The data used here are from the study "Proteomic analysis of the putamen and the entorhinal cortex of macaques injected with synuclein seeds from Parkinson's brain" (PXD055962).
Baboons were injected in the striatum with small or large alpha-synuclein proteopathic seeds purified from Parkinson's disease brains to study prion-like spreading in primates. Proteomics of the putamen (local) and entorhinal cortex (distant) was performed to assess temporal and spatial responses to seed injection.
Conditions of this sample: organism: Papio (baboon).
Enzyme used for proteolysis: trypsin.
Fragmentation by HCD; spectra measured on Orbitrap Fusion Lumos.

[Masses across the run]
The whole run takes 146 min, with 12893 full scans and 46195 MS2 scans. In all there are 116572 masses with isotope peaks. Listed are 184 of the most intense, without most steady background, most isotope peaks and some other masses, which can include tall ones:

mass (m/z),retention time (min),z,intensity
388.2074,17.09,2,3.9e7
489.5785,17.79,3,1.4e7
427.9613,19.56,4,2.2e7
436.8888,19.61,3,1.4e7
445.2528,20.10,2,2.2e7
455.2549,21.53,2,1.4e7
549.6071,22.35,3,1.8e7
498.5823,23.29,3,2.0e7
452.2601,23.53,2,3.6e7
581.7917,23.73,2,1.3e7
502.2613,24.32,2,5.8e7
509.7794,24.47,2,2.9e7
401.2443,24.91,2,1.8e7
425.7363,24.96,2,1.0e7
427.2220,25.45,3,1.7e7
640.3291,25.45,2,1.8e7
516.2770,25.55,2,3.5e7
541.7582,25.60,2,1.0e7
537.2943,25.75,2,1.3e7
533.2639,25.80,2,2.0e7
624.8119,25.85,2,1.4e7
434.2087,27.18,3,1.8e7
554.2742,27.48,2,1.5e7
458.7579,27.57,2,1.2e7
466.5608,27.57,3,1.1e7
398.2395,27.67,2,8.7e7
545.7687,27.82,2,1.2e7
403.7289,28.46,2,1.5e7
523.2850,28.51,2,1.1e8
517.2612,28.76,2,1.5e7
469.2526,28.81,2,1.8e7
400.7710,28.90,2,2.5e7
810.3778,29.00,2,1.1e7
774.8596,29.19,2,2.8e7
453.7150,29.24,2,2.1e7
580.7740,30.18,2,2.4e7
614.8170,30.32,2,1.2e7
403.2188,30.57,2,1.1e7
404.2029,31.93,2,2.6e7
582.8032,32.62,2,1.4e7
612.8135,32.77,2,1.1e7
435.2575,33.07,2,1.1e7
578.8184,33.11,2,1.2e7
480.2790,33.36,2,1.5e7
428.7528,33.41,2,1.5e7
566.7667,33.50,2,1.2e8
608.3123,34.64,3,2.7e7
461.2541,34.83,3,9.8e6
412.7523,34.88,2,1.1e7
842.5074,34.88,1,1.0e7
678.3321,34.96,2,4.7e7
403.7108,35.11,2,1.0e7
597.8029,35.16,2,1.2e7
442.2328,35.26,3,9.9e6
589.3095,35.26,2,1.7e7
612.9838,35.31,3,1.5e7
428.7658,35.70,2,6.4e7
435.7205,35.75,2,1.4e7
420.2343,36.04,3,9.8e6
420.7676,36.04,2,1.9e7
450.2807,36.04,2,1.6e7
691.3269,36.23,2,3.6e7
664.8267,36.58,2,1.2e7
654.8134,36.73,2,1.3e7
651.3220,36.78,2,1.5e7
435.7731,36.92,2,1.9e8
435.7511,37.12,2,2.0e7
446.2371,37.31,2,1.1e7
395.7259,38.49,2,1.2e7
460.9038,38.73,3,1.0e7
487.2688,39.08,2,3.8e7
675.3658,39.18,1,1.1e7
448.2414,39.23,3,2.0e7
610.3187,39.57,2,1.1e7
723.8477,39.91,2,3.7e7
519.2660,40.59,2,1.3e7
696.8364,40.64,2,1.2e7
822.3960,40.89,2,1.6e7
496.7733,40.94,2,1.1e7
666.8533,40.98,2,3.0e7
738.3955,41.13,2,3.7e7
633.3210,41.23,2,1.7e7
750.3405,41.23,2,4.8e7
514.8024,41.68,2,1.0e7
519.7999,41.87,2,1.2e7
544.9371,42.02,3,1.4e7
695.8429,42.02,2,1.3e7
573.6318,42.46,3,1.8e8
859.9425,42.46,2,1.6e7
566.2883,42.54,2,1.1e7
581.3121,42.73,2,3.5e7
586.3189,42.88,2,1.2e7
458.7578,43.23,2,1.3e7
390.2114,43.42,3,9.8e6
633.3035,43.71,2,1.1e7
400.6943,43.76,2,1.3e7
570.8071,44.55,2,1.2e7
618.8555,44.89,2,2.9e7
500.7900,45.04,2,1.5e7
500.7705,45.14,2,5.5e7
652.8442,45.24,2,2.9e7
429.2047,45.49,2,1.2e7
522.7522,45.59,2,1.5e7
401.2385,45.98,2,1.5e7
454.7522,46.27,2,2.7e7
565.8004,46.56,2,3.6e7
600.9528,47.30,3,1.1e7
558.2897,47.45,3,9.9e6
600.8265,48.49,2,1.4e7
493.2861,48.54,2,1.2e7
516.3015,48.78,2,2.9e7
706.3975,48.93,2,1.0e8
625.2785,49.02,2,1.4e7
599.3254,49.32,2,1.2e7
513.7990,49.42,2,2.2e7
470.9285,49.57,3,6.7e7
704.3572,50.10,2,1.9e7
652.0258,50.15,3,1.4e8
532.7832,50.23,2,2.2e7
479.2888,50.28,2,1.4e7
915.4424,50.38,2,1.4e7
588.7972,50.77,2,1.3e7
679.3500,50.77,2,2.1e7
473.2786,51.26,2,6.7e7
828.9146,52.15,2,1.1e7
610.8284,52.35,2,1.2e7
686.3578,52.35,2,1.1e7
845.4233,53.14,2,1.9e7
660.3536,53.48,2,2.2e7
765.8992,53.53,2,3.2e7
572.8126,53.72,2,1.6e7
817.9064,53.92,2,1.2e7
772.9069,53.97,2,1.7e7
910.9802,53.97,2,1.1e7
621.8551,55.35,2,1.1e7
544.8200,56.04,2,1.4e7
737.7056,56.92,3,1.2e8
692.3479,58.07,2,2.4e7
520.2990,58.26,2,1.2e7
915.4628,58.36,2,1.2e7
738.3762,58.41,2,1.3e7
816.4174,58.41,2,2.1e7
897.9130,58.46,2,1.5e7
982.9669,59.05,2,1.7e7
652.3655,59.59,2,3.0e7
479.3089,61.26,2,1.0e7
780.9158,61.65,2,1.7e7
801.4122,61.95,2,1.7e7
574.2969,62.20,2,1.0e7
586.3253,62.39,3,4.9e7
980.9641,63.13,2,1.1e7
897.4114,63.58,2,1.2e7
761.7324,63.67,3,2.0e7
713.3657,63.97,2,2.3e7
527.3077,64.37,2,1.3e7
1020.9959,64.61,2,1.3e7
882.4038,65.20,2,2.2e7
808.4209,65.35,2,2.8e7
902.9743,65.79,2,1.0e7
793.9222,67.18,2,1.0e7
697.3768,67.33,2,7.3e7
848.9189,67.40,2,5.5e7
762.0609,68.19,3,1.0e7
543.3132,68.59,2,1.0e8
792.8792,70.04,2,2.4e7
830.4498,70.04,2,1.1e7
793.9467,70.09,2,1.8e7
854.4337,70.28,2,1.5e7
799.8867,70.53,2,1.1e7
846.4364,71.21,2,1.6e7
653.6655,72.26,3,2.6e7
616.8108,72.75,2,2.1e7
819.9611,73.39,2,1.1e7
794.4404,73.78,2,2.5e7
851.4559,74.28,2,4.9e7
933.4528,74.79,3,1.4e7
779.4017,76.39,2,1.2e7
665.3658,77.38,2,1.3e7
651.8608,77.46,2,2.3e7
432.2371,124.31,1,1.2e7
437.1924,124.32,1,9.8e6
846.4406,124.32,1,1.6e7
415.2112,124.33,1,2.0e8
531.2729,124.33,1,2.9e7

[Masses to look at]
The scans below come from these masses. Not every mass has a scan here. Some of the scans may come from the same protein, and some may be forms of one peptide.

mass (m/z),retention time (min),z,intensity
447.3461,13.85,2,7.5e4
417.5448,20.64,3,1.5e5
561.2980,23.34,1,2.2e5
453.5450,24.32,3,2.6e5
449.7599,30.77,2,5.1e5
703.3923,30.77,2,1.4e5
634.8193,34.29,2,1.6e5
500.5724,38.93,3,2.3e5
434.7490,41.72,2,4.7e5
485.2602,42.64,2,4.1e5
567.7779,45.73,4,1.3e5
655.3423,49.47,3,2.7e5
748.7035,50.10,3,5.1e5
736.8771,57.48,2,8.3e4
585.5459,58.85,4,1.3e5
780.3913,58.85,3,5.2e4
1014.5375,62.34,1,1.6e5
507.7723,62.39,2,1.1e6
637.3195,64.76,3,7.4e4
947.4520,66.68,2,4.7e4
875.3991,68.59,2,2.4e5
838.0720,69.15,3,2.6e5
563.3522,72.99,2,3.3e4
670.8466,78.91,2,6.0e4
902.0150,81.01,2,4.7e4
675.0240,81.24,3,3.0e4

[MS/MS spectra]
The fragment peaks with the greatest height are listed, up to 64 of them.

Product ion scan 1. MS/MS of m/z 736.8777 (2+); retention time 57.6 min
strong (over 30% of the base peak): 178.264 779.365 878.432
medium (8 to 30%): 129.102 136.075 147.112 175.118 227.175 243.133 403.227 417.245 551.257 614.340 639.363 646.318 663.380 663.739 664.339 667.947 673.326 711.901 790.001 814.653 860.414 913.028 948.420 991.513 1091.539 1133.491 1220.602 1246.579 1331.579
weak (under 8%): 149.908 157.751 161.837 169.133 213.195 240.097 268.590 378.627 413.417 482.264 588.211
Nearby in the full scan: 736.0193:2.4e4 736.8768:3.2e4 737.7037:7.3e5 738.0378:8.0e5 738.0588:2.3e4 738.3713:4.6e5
Fragment assignments:
y1: 175.118
y5: 614.340
y7: 948.420
y9: 1133.491
y10: 1246.579
b2: 227.175
What it could be:
1. ILLNAC[Propionamide]C[Carbamidomethyl]PGWVR: 40%
Protein: Carbonyl reductase [NADPH] 1 (CBR1, A0A8I5MZG4, Papio anubis), if the peptide is right

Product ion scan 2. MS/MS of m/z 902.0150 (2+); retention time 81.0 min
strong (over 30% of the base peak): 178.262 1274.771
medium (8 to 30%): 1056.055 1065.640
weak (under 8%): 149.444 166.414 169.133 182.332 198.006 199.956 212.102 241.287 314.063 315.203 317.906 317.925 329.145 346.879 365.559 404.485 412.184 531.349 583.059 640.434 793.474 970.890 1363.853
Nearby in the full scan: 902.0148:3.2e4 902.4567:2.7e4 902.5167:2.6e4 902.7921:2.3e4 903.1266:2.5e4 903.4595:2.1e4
Fragment assignments:
y5: 531.349
y7: 793.474
y12: 1274.771
What it could be:
1. VAEQTPLSALYVASLIK: 60%
Protein: aldehyde dehydrogenase (NAD(+)) (ALDH1B1, A0A2I3M7C5, Papio anubis), if the peptide is right

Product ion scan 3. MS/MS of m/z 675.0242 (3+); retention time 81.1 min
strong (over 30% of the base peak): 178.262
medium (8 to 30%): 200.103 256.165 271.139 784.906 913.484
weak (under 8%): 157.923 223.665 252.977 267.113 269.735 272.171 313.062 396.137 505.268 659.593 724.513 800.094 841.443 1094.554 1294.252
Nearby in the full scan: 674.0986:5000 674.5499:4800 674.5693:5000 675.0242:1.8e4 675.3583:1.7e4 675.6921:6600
Fragment assignments:
y2: 272.171
y10: 1094.554
y14 2+: 784.906
y15 2+: 841.443
b2: 200.103
b3: 271.139
internal AAL: 256.165
What it could be:
1. AQAALVEFVEDVSHAAIPR: 90%
Protein: PNMA family member 8B (PNMA8B, A0A8I5NAM5, Papio anubis)

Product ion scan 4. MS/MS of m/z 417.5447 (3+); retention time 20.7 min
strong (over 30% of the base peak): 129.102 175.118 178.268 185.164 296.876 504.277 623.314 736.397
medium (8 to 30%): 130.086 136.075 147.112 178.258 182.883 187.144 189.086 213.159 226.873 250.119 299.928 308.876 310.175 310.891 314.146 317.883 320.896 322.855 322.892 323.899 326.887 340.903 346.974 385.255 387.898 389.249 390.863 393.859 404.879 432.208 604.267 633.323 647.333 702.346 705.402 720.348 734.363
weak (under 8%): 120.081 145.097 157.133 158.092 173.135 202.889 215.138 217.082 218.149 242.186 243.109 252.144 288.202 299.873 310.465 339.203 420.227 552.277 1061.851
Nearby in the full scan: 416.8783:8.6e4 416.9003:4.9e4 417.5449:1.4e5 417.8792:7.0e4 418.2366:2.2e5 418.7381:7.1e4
Fragment assignments:
y1: 175.118
y2: 288.202
y3: 389.249
y4: 504.277
y5: 633.323
y6: 720.348
b4: 432.208
y1-NH3: 158.092
y6-H2O: 702.346
What it could be:
1. SKDTVSEDTIR: 99%
Protein: Ribosome-recycling factor, mitochondrial (MRRF, A0A096P0N4, Papio anubis)

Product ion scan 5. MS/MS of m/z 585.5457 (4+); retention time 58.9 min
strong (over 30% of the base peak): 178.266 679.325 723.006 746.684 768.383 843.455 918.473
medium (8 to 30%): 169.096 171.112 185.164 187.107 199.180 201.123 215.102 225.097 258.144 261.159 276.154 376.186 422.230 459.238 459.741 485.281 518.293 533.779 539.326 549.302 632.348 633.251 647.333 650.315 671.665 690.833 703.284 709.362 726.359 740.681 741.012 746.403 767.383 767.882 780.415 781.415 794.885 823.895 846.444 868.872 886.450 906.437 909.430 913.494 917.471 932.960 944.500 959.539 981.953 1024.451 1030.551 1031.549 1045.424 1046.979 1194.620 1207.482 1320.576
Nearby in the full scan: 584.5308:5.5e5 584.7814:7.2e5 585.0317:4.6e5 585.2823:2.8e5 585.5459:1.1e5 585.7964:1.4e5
Fragment assignments:
y4: 518.293
y5: 647.333
y6: 746.403
y7: 843.455
y7 2+: 422.230
y8: 944.500
y12 2+: 690.833
y13 2+: 726.359
y14 2+: 794.885
y16 2+: 932.960
b2: 215.102
a2: 187.107
internal DLF: 376.186
What it could be:
1. VDLFYLHAPDHSTPVEETLR: 99%
Protein: Aldo-keto reductase family 7 member A2 (AKR7A2, A0A2I3MZM8, Papio anubis)

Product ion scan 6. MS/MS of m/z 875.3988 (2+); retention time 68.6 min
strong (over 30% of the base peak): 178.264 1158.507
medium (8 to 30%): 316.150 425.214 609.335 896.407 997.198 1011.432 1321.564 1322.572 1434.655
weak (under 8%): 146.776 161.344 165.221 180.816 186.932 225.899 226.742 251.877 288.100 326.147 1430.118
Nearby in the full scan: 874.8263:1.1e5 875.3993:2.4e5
Fragment assignments:
y3: 425.214
y5: 609.335
y8: 896.407
y9: 1011.432
y10: 1158.507
y11: 1321.564
y12: 1434.655
b3: 316.150
y11 isotope: 1322.572
What it could be:
1. SDILYFDGDDAISYR: 99%
Protein: Contactin associated protein 1 (CNTNAP1, A0A096P5U7, Papio anubis)

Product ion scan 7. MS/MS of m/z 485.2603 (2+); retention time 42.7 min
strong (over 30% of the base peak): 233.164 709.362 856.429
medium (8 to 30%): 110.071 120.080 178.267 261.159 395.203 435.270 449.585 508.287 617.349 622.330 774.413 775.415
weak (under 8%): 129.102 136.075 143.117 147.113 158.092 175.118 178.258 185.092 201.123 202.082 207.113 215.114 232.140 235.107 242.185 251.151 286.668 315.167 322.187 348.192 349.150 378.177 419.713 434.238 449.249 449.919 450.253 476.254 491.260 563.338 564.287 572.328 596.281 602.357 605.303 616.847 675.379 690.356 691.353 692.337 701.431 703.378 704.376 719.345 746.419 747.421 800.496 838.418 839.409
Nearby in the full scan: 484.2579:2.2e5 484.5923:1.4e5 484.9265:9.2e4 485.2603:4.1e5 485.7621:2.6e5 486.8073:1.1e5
Fragment assignments:
y1: 175.118
y2: 232.140
y3: 395.203
y4: 508.287
y5: 622.330
y6: 709.362
y7: 856.429
b2: 261.159
b3: 348.192
y1-NH3: 158.092
y2-NH3: 215.114
y3-NH3: 378.177
y4-NH3: 491.260
y5-NH3: 605.303
y6-H2O: 691.353
y6-NH3: 692.337
y7-H2O: 838.418
y7-NH3: 839.409
y7-H2O 2+: 419.713
a2: 233.164
prec-H2O 2+: 476.254
internal SN: 202.082
internal FS-CO: 207.113
internal FS: 235.107
internal SNL: 315.167
internal FSN: 349.150
F immonium: 120.080
Y immonium: 136.075
What it could be:
1. IFSNLYGR: 99%
Protein: NADH dehydrogenase [ubiquinone] flavoprotein 1, mitochondrial (NDUFV1, A0A096NAW2, Papio anubis)

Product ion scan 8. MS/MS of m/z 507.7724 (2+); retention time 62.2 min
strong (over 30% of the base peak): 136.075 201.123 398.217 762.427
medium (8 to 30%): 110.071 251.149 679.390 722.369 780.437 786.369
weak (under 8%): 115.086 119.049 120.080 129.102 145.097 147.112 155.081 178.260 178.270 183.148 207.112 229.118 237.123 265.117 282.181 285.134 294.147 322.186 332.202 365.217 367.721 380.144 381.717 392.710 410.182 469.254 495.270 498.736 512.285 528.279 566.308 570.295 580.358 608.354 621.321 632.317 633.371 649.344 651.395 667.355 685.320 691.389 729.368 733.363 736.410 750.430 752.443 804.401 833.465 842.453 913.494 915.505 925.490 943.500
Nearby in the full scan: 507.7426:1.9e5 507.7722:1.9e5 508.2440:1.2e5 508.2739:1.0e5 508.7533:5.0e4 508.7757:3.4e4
Fragment assignments:
y2: 322.186
y6: 842.453
y7: 943.500
y4-NH3 2+: 285.134
y7-H2O: 925.490
b2-H2O: 155.081
b5-H2O: 512.285
a2: 145.097
F immonium: 120.080
Y immonium: 136.075
What it could be:
1. ATQKTYFR: 90%
Protein: Secreted frizzled-related protein 3 (FRZB, A0A8I5NH15, Papio anubis)

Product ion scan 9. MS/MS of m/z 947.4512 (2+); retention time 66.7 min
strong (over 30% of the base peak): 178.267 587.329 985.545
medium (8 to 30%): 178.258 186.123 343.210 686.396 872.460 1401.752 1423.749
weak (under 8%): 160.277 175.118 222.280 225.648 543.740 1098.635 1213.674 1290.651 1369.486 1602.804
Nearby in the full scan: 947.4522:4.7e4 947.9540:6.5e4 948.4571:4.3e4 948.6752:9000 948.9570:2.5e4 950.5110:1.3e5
Fragment assignments:
y1: 175.118
y3: 343.210
y5: 587.329
y6: 686.396
y8: 872.460
y9: 985.545
y10: 1098.635
y15: 1602.804
What it could be:
1. GSM[Oxidation]SDSTNILGEVPFPAR: 90%
Protein: Modulator of VRAC current 1 (MLC1, A0A2I3LZ86, Papio anubis)

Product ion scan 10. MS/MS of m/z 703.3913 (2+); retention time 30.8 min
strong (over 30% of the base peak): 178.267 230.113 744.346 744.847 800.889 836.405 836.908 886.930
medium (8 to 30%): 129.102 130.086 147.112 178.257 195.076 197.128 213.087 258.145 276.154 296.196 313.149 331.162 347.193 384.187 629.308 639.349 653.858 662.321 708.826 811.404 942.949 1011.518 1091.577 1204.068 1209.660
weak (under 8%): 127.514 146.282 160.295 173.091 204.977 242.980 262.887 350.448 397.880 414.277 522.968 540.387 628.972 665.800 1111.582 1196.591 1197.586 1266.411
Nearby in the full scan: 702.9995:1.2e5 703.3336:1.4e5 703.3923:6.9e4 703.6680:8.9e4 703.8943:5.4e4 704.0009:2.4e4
Fragment assignments:
y1: 147.112
y8: 811.404
y10: 1011.518
y12: 1209.660
y13 2+: 653.858
b2: 197.128
b3: 296.196
b11: 1091.577
y1-H2O: 129.102
y1-NH3: 130.086
What it could be:
1. VPVVSLHSTGNPAK: 90%
Protein: Dipeptidyl peptidase like 10 (DPP10, A0A2I3N9R2, Papio anubis)

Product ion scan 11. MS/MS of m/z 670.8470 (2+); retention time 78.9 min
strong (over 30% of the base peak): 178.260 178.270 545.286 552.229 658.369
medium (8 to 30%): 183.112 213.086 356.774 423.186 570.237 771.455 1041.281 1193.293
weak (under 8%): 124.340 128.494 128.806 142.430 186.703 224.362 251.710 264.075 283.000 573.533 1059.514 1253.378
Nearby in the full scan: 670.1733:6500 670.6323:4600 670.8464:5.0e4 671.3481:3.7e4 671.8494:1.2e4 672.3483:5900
Fragment assignments:
y4: 545.286
y5: 658.369
y6: 771.455
b5: 570.237
b4-H2O: 423.186
b5-H2O: 552.229
a2: 183.112
What it could be:
1. [Gln->pyro-Glu]-QVETELLPC[Carbamidomethyl]LR: 90%
Protein: Aldo-keto reductase family 7 member A2 (AKR7A2, A0A2I3MZM8, Papio anubis)

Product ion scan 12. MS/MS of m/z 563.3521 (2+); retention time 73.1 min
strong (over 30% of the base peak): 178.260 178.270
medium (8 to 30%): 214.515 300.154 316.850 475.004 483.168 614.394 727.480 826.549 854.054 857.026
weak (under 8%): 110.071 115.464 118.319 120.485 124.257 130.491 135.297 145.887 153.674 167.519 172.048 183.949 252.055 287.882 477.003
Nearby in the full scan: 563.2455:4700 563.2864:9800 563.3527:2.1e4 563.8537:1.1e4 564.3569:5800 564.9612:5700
Fragment assignments:
y6: 614.394
y7: 727.480
y8: 826.549
b3: 300.154
What it could be:
1. LGEVLALLAAR: 90%
Protein: PNMA family member 8B (PNMA8B, A0A8I5NAM5, Papio anubis)

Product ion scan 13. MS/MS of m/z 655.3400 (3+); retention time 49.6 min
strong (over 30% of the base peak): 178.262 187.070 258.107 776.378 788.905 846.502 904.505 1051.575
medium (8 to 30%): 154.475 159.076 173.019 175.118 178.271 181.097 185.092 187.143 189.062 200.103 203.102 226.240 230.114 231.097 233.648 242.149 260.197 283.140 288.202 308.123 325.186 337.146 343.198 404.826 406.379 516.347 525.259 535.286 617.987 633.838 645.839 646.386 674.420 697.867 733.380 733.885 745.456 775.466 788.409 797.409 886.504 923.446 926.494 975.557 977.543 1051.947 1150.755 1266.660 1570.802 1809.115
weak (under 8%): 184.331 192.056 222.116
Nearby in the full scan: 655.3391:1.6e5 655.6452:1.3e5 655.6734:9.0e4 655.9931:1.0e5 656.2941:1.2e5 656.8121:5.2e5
Fragment assignments:
y2: 260.197
y4: 516.347
y6: 674.420
y7: 775.466
y8: 904.505
y9: 1051.575
y11: 1266.660
y11 2+: 633.838
y13 2+: 697.867
y14 2+: 733.380
y15 2+: 797.409
b2: 187.070
b3: 258.107
y8-H2O: 886.504
y15-H2O 2+: 788.409
y15-NH3 2+: 788.905
a2: 159.076
a3: 230.114
internal AGA: 200.103
y14 2+ isotope: 733.885
What it could be:
1. ADALQAGASQFETSAAK[Carbamidomethyl]LK: 70%
Protein: Vesicle associated membrane protein 2 (VAMP2, A0A2I3MTC2, Papio anubis), if the peptide is right

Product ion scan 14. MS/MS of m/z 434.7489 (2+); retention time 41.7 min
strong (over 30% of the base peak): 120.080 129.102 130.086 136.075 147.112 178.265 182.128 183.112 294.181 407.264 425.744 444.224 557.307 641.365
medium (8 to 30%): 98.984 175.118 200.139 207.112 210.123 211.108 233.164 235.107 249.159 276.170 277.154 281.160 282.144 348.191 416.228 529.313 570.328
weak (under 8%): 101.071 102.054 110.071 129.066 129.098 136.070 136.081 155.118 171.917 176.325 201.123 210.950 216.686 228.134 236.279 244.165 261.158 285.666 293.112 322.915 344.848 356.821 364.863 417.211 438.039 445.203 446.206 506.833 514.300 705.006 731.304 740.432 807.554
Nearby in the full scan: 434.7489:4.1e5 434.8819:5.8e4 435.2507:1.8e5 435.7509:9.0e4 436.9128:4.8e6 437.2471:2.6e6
Fragment assignments:
y1: 147.112
y2: 294.181
y3: 407.264
y4: 570.328
y4 2+: 285.666
y5: 641.365
y6: 740.432
b2: 228.134
y1-H2O: 129.102
y1-NH3: 130.086
y2-H2O: 276.170
y2-NH3: 277.154
b2-H2O: 210.123
b2-NH3: 211.108
b3-H2O: 281.160
b3-NH3: 282.144
b4-H2O: 444.224
b4-NH3: 445.203
b5-H2O: 557.307
a1: 101.071
a2: 200.139
prec-H2O 2+: 425.744
internal AY-CO: 207.112
internal IF-CO: 233.164
internal AY: 235.107
internal IF: 261.158
internal AYI: 348.191
F immonium: 120.080
Y immonium: 136.075
What it could be:
1. QVAYIFK: 99%
Protein: Adenylyl cyclase-associated protein (CAP2, A0A096NL41, Papio anubis)

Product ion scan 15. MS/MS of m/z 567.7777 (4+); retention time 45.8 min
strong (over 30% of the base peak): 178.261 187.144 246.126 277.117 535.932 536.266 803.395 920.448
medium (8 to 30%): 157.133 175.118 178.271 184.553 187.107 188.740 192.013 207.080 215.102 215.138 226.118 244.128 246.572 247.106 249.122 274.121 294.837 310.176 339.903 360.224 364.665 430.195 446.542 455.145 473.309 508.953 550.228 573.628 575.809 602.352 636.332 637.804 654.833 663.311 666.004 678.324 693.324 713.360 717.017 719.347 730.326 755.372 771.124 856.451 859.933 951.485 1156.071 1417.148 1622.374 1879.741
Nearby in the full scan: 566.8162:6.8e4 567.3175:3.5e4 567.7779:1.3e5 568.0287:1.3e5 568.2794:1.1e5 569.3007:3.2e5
Fragment assignments:
y5: 602.352
y8: 951.485
y11 2+: 654.833
y12 2+: 719.347
y14 2+: 803.395
y14 3+: 535.932
y15 2+: 859.933
y15 3+: 573.628
b2: 274.121
b4: 550.228
b5: 663.311
y2-NH3: 244.128
a2: 246.126
y14 3+ isotope: 536.266
What it could be:
1. C[Propionamide]VFELPAENDKPHDVEINK: 40%
Protein: VAMP associated protein B and C (VAPB, A0A8I5NSP4, Papio anubis), if the peptide is right

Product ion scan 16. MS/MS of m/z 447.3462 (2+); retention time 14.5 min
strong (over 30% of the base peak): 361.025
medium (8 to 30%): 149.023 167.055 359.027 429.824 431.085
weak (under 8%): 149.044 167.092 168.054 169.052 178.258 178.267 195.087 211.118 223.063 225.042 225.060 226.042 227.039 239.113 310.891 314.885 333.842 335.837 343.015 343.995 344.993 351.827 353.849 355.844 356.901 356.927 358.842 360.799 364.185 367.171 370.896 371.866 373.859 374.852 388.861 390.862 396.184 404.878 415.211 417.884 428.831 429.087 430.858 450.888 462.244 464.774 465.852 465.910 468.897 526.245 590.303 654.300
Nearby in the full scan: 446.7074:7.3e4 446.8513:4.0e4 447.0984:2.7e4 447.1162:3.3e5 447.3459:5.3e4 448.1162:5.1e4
Fragment assignments: no assignments
What it could be: unidentified

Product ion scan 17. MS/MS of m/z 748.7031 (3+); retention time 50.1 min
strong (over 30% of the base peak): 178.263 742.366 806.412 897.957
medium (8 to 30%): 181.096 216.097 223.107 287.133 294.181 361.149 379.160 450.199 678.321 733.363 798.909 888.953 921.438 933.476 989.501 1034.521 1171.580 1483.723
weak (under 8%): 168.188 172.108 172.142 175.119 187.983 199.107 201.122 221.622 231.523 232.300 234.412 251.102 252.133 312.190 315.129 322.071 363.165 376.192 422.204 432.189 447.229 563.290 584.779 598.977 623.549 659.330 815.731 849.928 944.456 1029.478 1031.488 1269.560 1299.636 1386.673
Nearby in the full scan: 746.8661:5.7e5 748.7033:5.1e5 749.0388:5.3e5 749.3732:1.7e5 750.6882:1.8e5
Fragment assignments:
y1: 175.119
y4: 376.192
y5: 447.229
y8: 806.412
y9: 921.438
y10: 1034.521
y11: 1171.580
y13: 1299.636
y14: 1386.673
y15: 1483.723
y15 2+: 742.366
y16 2+: 798.909
y18 2+: 897.957
y19 2+: 933.476
b2: 251.102
b3: 379.160
b4: 450.199
y15-H2O 2+: 733.363
y18-H2O 2+: 888.953
b3-H2O: 361.149
b4-H2O: 432.189
a2: 223.107
a4: 422.204
internal PT-H2O: 181.096
internal PT: 199.107
internal SQ: 216.097
internal SQA: 287.133
internal PTL-H2O: 294.181
internal PTL: 312.190
internal PSGAHL: 563.290
What it could be:
1. YSQAPTLPSGAHLDPYVAGSGR: 99%
Protein: PTPRF interacting protein alpha 3 (PPFIA3, A0A0A0MW11, Papio anubis)

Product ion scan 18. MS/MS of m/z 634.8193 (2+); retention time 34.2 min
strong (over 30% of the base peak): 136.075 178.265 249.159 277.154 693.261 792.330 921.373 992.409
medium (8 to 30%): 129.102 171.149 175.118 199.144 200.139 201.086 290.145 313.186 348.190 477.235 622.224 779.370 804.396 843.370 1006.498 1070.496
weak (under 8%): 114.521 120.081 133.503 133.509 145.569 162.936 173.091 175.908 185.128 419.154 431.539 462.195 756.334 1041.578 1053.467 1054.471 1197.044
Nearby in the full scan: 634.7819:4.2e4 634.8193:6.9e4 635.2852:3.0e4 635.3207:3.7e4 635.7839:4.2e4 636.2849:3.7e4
Fragment assignments:
y1: 175.118
y6: 756.334
y7: 843.370
y9: 1070.496
b2: 199.144
b3: 313.186
y7-CH4SO: 779.370
y9-CH4SO: 1006.498
y9-NH3: 1053.467
a2: 171.149
y9-NH3 isotope: 1054.471
What it could be:
1. VVNISSM[Oxidation]M[Oxidation]SLR: 99%
Protein: Carbonyl reductase [NADPH] 1 (CBR1, A0A8I5MZG4, Papio anubis)
Likely interfering peptide: YLAEVAC[Carbamidomethyl]GDDR, charge 2, m/z 634.78; its peaks: b2 277.154, y2 290.145, b3 348.190, y4 462.195, b4 477.235, y5 622.224, y6 693.261, y7 792.330, y8 921.373, y9 992.409

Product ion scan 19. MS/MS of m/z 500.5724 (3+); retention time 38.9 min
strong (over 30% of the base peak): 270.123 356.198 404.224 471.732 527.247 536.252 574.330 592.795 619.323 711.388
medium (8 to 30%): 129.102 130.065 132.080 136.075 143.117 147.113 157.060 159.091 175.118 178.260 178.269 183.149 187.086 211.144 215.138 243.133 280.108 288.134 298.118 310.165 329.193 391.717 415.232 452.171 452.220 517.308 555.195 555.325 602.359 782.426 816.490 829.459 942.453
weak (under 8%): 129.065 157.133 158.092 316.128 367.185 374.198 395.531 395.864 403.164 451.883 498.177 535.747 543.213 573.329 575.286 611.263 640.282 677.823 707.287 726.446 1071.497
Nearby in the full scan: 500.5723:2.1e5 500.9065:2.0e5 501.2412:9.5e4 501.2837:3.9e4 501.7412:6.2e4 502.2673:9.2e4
Fragment assignments:
y1: 175.118
y4: 404.224
y5: 517.308
y6: 574.330
y7: 711.388
y7 2+: 356.198
y8: 782.426
y8 2+: 391.717
y9: 942.453
y9 2+: 471.732
y10: 1071.497
y10 2+: 536.252
y11 2+: 592.795
y11 3+: 395.531
b2: 316.128
y1-NH3: 158.092
y3-H2O: 329.193
y10-H2O 2+: 527.247
b2-H2O: 298.118
a2: 288.134
internal GA: 129.065
internal IE-CO: 215.138
internal IE: 243.133
internal IEC[Carbamidomethyl]: 403.164
internal EC[Carbamidomethyl]AH: 498.177
W immonium: 159.091
y11 3+ isotope: 395.864
What it could be:
1. EWIEC[Carbamidomethyl]AHGIGATR: 99%
Protein: NADH dehydrogenase [ubiquinone] iron-sulfur protein 5 (A0A2I3LHV3, Papio anubis)

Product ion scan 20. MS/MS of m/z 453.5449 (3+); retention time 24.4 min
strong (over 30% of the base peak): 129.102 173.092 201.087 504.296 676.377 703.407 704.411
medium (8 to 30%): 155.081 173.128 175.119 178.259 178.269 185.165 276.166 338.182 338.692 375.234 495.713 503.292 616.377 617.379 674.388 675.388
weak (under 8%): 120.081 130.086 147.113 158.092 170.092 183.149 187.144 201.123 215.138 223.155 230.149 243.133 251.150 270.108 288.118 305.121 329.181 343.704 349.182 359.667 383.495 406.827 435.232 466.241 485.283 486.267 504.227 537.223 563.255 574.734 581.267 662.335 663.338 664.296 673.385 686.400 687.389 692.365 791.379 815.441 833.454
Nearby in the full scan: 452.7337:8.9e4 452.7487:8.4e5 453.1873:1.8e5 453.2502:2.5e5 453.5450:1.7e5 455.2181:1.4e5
Fragment assignments:
y1: 175.119
y2: 338.182
y3: 466.241
y4: 581.267
y5 2+: 359.667
b2: 251.150
y1-NH3: 158.092
y4-H2O: 563.255
a2: 223.155
F immonium: 120.081
What it could be:
1. HLEFNHDQYR: 90%
Protein: N-acetylneuraminate-9-phosphate synthase (NANS, A0A096P129, Papio anubis)
Likely interfering peptide: AESLQVTR, charge 2, m/z 452.25; its peaks: b2 201.087, y2 276.166, b3 288.118, y3 375.234, y4 503.292, y5 616.377, y6 703.407

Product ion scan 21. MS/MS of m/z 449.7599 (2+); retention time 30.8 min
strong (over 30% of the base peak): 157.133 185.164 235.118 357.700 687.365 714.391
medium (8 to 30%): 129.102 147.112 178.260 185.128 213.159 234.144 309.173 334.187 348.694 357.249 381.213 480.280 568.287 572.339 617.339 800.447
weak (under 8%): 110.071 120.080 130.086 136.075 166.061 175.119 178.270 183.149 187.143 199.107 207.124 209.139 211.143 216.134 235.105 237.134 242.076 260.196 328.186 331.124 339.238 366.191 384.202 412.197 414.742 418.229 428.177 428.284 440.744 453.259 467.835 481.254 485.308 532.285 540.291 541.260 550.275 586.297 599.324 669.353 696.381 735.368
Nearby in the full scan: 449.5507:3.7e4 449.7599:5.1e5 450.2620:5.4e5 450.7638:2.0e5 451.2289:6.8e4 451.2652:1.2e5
Fragment assignments:
y1: 147.112
y2: 234.144
y3: 381.213
y4: 480.280
y5: 617.339
y5 2+: 309.173
y6: 714.391
y6 2+: 357.700
b2: 185.128
y1-H2O: 129.102
y1-NH3: 130.086
y2-H2O: 216.134
y5-H2O: 599.324
y6-H2O: 696.381
y6-H2O 2+: 348.694
a2: 157.133
internal LP-CO: 183.149
internal PH-CO: 207.124
internal HV-CO: 209.139
internal LP: 211.143
internal FS: 235.105
internal PH: 235.118
internal HV: 237.134
internal PHV: 334.187
internal HVF: 384.202
internal PHVF: 481.254
internal PHVFS: 568.287
H immonium: 110.071
F immonium: 120.080
What it could be:
1. ALPHVFSK: 99%
Protein: Cytochrome b-c1 complex subunit 8 (A0A2I3M0V4, Papio anubis)
Likely interfering peptide: VLDSGAPIK, charge 2, m/z 450.26; its peaks: b2 213.159, y2 260.196, b3 328.186, y3 357.249, y4 428.284, y5 485.308, y6 572.339, y7 687.365, y8 800.447

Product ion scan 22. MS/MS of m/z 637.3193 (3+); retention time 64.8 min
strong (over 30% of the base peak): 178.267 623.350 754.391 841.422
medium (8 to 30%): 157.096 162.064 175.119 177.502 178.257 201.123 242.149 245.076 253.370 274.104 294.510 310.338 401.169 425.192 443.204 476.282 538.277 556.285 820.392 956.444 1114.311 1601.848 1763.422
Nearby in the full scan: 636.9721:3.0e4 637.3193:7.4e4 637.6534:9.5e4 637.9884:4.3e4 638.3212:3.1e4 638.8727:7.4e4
Fragment assignments:
y1: 175.119
y4: 476.282
y5: 623.350
y6: 754.391
b4: 443.204
b5: 556.285
b8: 841.422
b9: 956.444
b4-H2O: 425.192
b5-H2O: 538.277
internal IS: 201.123
internal PSTD: 401.169
What it could be:
1. GFHTIPSTDISMFTLSR: 99%
Protein: Voltage-dependent calcium channel gamma-3 subunit (CACNG3, A0A2I3M816, Papio anubis)

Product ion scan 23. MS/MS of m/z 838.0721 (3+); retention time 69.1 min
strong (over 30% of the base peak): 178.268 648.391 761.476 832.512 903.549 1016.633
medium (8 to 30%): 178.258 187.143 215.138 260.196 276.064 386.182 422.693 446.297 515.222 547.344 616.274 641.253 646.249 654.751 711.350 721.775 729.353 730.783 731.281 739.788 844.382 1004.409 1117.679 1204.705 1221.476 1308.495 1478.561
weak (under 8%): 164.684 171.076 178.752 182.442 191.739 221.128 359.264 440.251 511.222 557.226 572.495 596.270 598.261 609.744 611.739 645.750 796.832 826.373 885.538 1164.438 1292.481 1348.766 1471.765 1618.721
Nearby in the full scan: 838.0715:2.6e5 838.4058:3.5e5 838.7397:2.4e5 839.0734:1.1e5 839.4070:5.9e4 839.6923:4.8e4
Fragment assignments:
y2: 260.196
y3: 359.264
y4: 446.297
y5: 547.344
y6: 648.391
y7: 761.476
y8: 832.512
y9: 903.549
y10: 1016.633
y11: 1117.679
y12: 1204.705
y14: 1348.766
b3: 386.182
b4: 515.222
b5: 616.274
b6: 729.353
b7: 844.382
b7 2+: 422.693
b8: 1004.409
b9: 1164.438
b11: 1308.495
b11 2+: 654.751
y4-NH3 2+: 215.138
y9-H2O: 885.538
b5-H2O: 598.261
b6-H2O: 711.350
b7-H2O: 826.373
b11-H2O 2+: 645.750
b13-H2O: 1478.561
b13-H2O 2+: 739.788
a2: 221.128
internal DC[Carbamidomethyl]: 276.064
What it could be:
1. TFHETLDC[Carbamidomethyl]C[Carbamidomethyl]GSSTLAALTTSVLK: 99%
Protein: Tetraspanin (CD81, A0A096MQE9, Papio anubis)

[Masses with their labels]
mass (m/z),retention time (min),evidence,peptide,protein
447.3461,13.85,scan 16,no label,-
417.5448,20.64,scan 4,SKDTVSEDTIR,MRRF
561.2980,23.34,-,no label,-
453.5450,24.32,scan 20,HLEFNHDQYR,NANS
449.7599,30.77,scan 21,ALPHVFSK,Cytochrome b-c1 complex subunit 8 (A0A2I3M0V4)
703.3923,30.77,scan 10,VPVVSLHSTGNPAK,DPP10
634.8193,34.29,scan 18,VVNISSM[Oxidation]M[Oxidation]SLR,CBR1
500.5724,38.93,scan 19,EWIEC[Carbamidomethyl]AHGIGATR,NADH dehydrogenase [ubiquinone] iron-sulfur protein 5 (A0A2I3LHV3)
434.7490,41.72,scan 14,QVAYIFK,CAP2
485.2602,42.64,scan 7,IFSNLYGR,NDUFV1
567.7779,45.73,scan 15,C[Propionamide]VFELPAENDKPHDVEINK (only a guess),"VAPB, if the peptide is right"
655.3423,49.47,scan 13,ADALQAGASQFETSAAK[Carbamidomethyl]LK (uncertain),"VAMP2, if the peptide is right"
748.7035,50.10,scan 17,YSQAPTLPSGAHLDPYVAGSGR,PPFIA3
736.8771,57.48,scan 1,ILLNAC[Propionamide]C[Carbamidomethyl]PGWVR (only a guess),"CBR1, if the peptide is right"
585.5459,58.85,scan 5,VDLFYLHAPDHSTPVEETLR,AKR7A2
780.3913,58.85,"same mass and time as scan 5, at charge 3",VDLFYLHAPDHSTPVEETLR,AKR7A2
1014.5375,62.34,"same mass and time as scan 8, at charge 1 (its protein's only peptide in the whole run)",ATQKTYFR,FRZB (rests on one peptide)
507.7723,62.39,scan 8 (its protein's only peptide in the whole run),ATQKTYFR,FRZB (rests on one peptide)
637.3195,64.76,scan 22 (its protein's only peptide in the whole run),GFHTIPSTDISMFTLSR,CACNG3 (rests on one peptide)
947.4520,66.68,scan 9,GSM[Oxidation]SDSTNILGEVPFPAR,MLC1
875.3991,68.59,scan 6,SDILYFDGDDAISYR,CNTNAP1
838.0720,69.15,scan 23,TFHETLDC[Carbamidomethyl]C[Carbamidomethyl]GSSTLAALTTSVLK,CD81
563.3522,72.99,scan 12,LGEVLALLAAR,PNMA8B
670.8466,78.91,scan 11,[Gln->pyro-Glu]-QVETELLPC[Carbamidomethyl]LR,AKR7A2
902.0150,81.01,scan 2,VAEQTPLSALYVASLIK (uncertain),"ALDH1B1, if the peptide is right"
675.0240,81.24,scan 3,AQAALVEFVEDVSHAAIPR,PNMA8B

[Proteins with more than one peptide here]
- Scans 3 and 12: 2 peptides of PNMA family member 8B (PNMA8B, A0A8I5NAM5, Papio anubis). These scans cover residues 268-286 and 689-699 of its 840 residues.
- Scans 5 and 11: 2 peptides of Aldo-keto reductase family 7 member A2 (AKR7A2, A0A2I3MZM8, Papio anubis). These scans cover residues 135-154 and 206-216 of its 359 residues.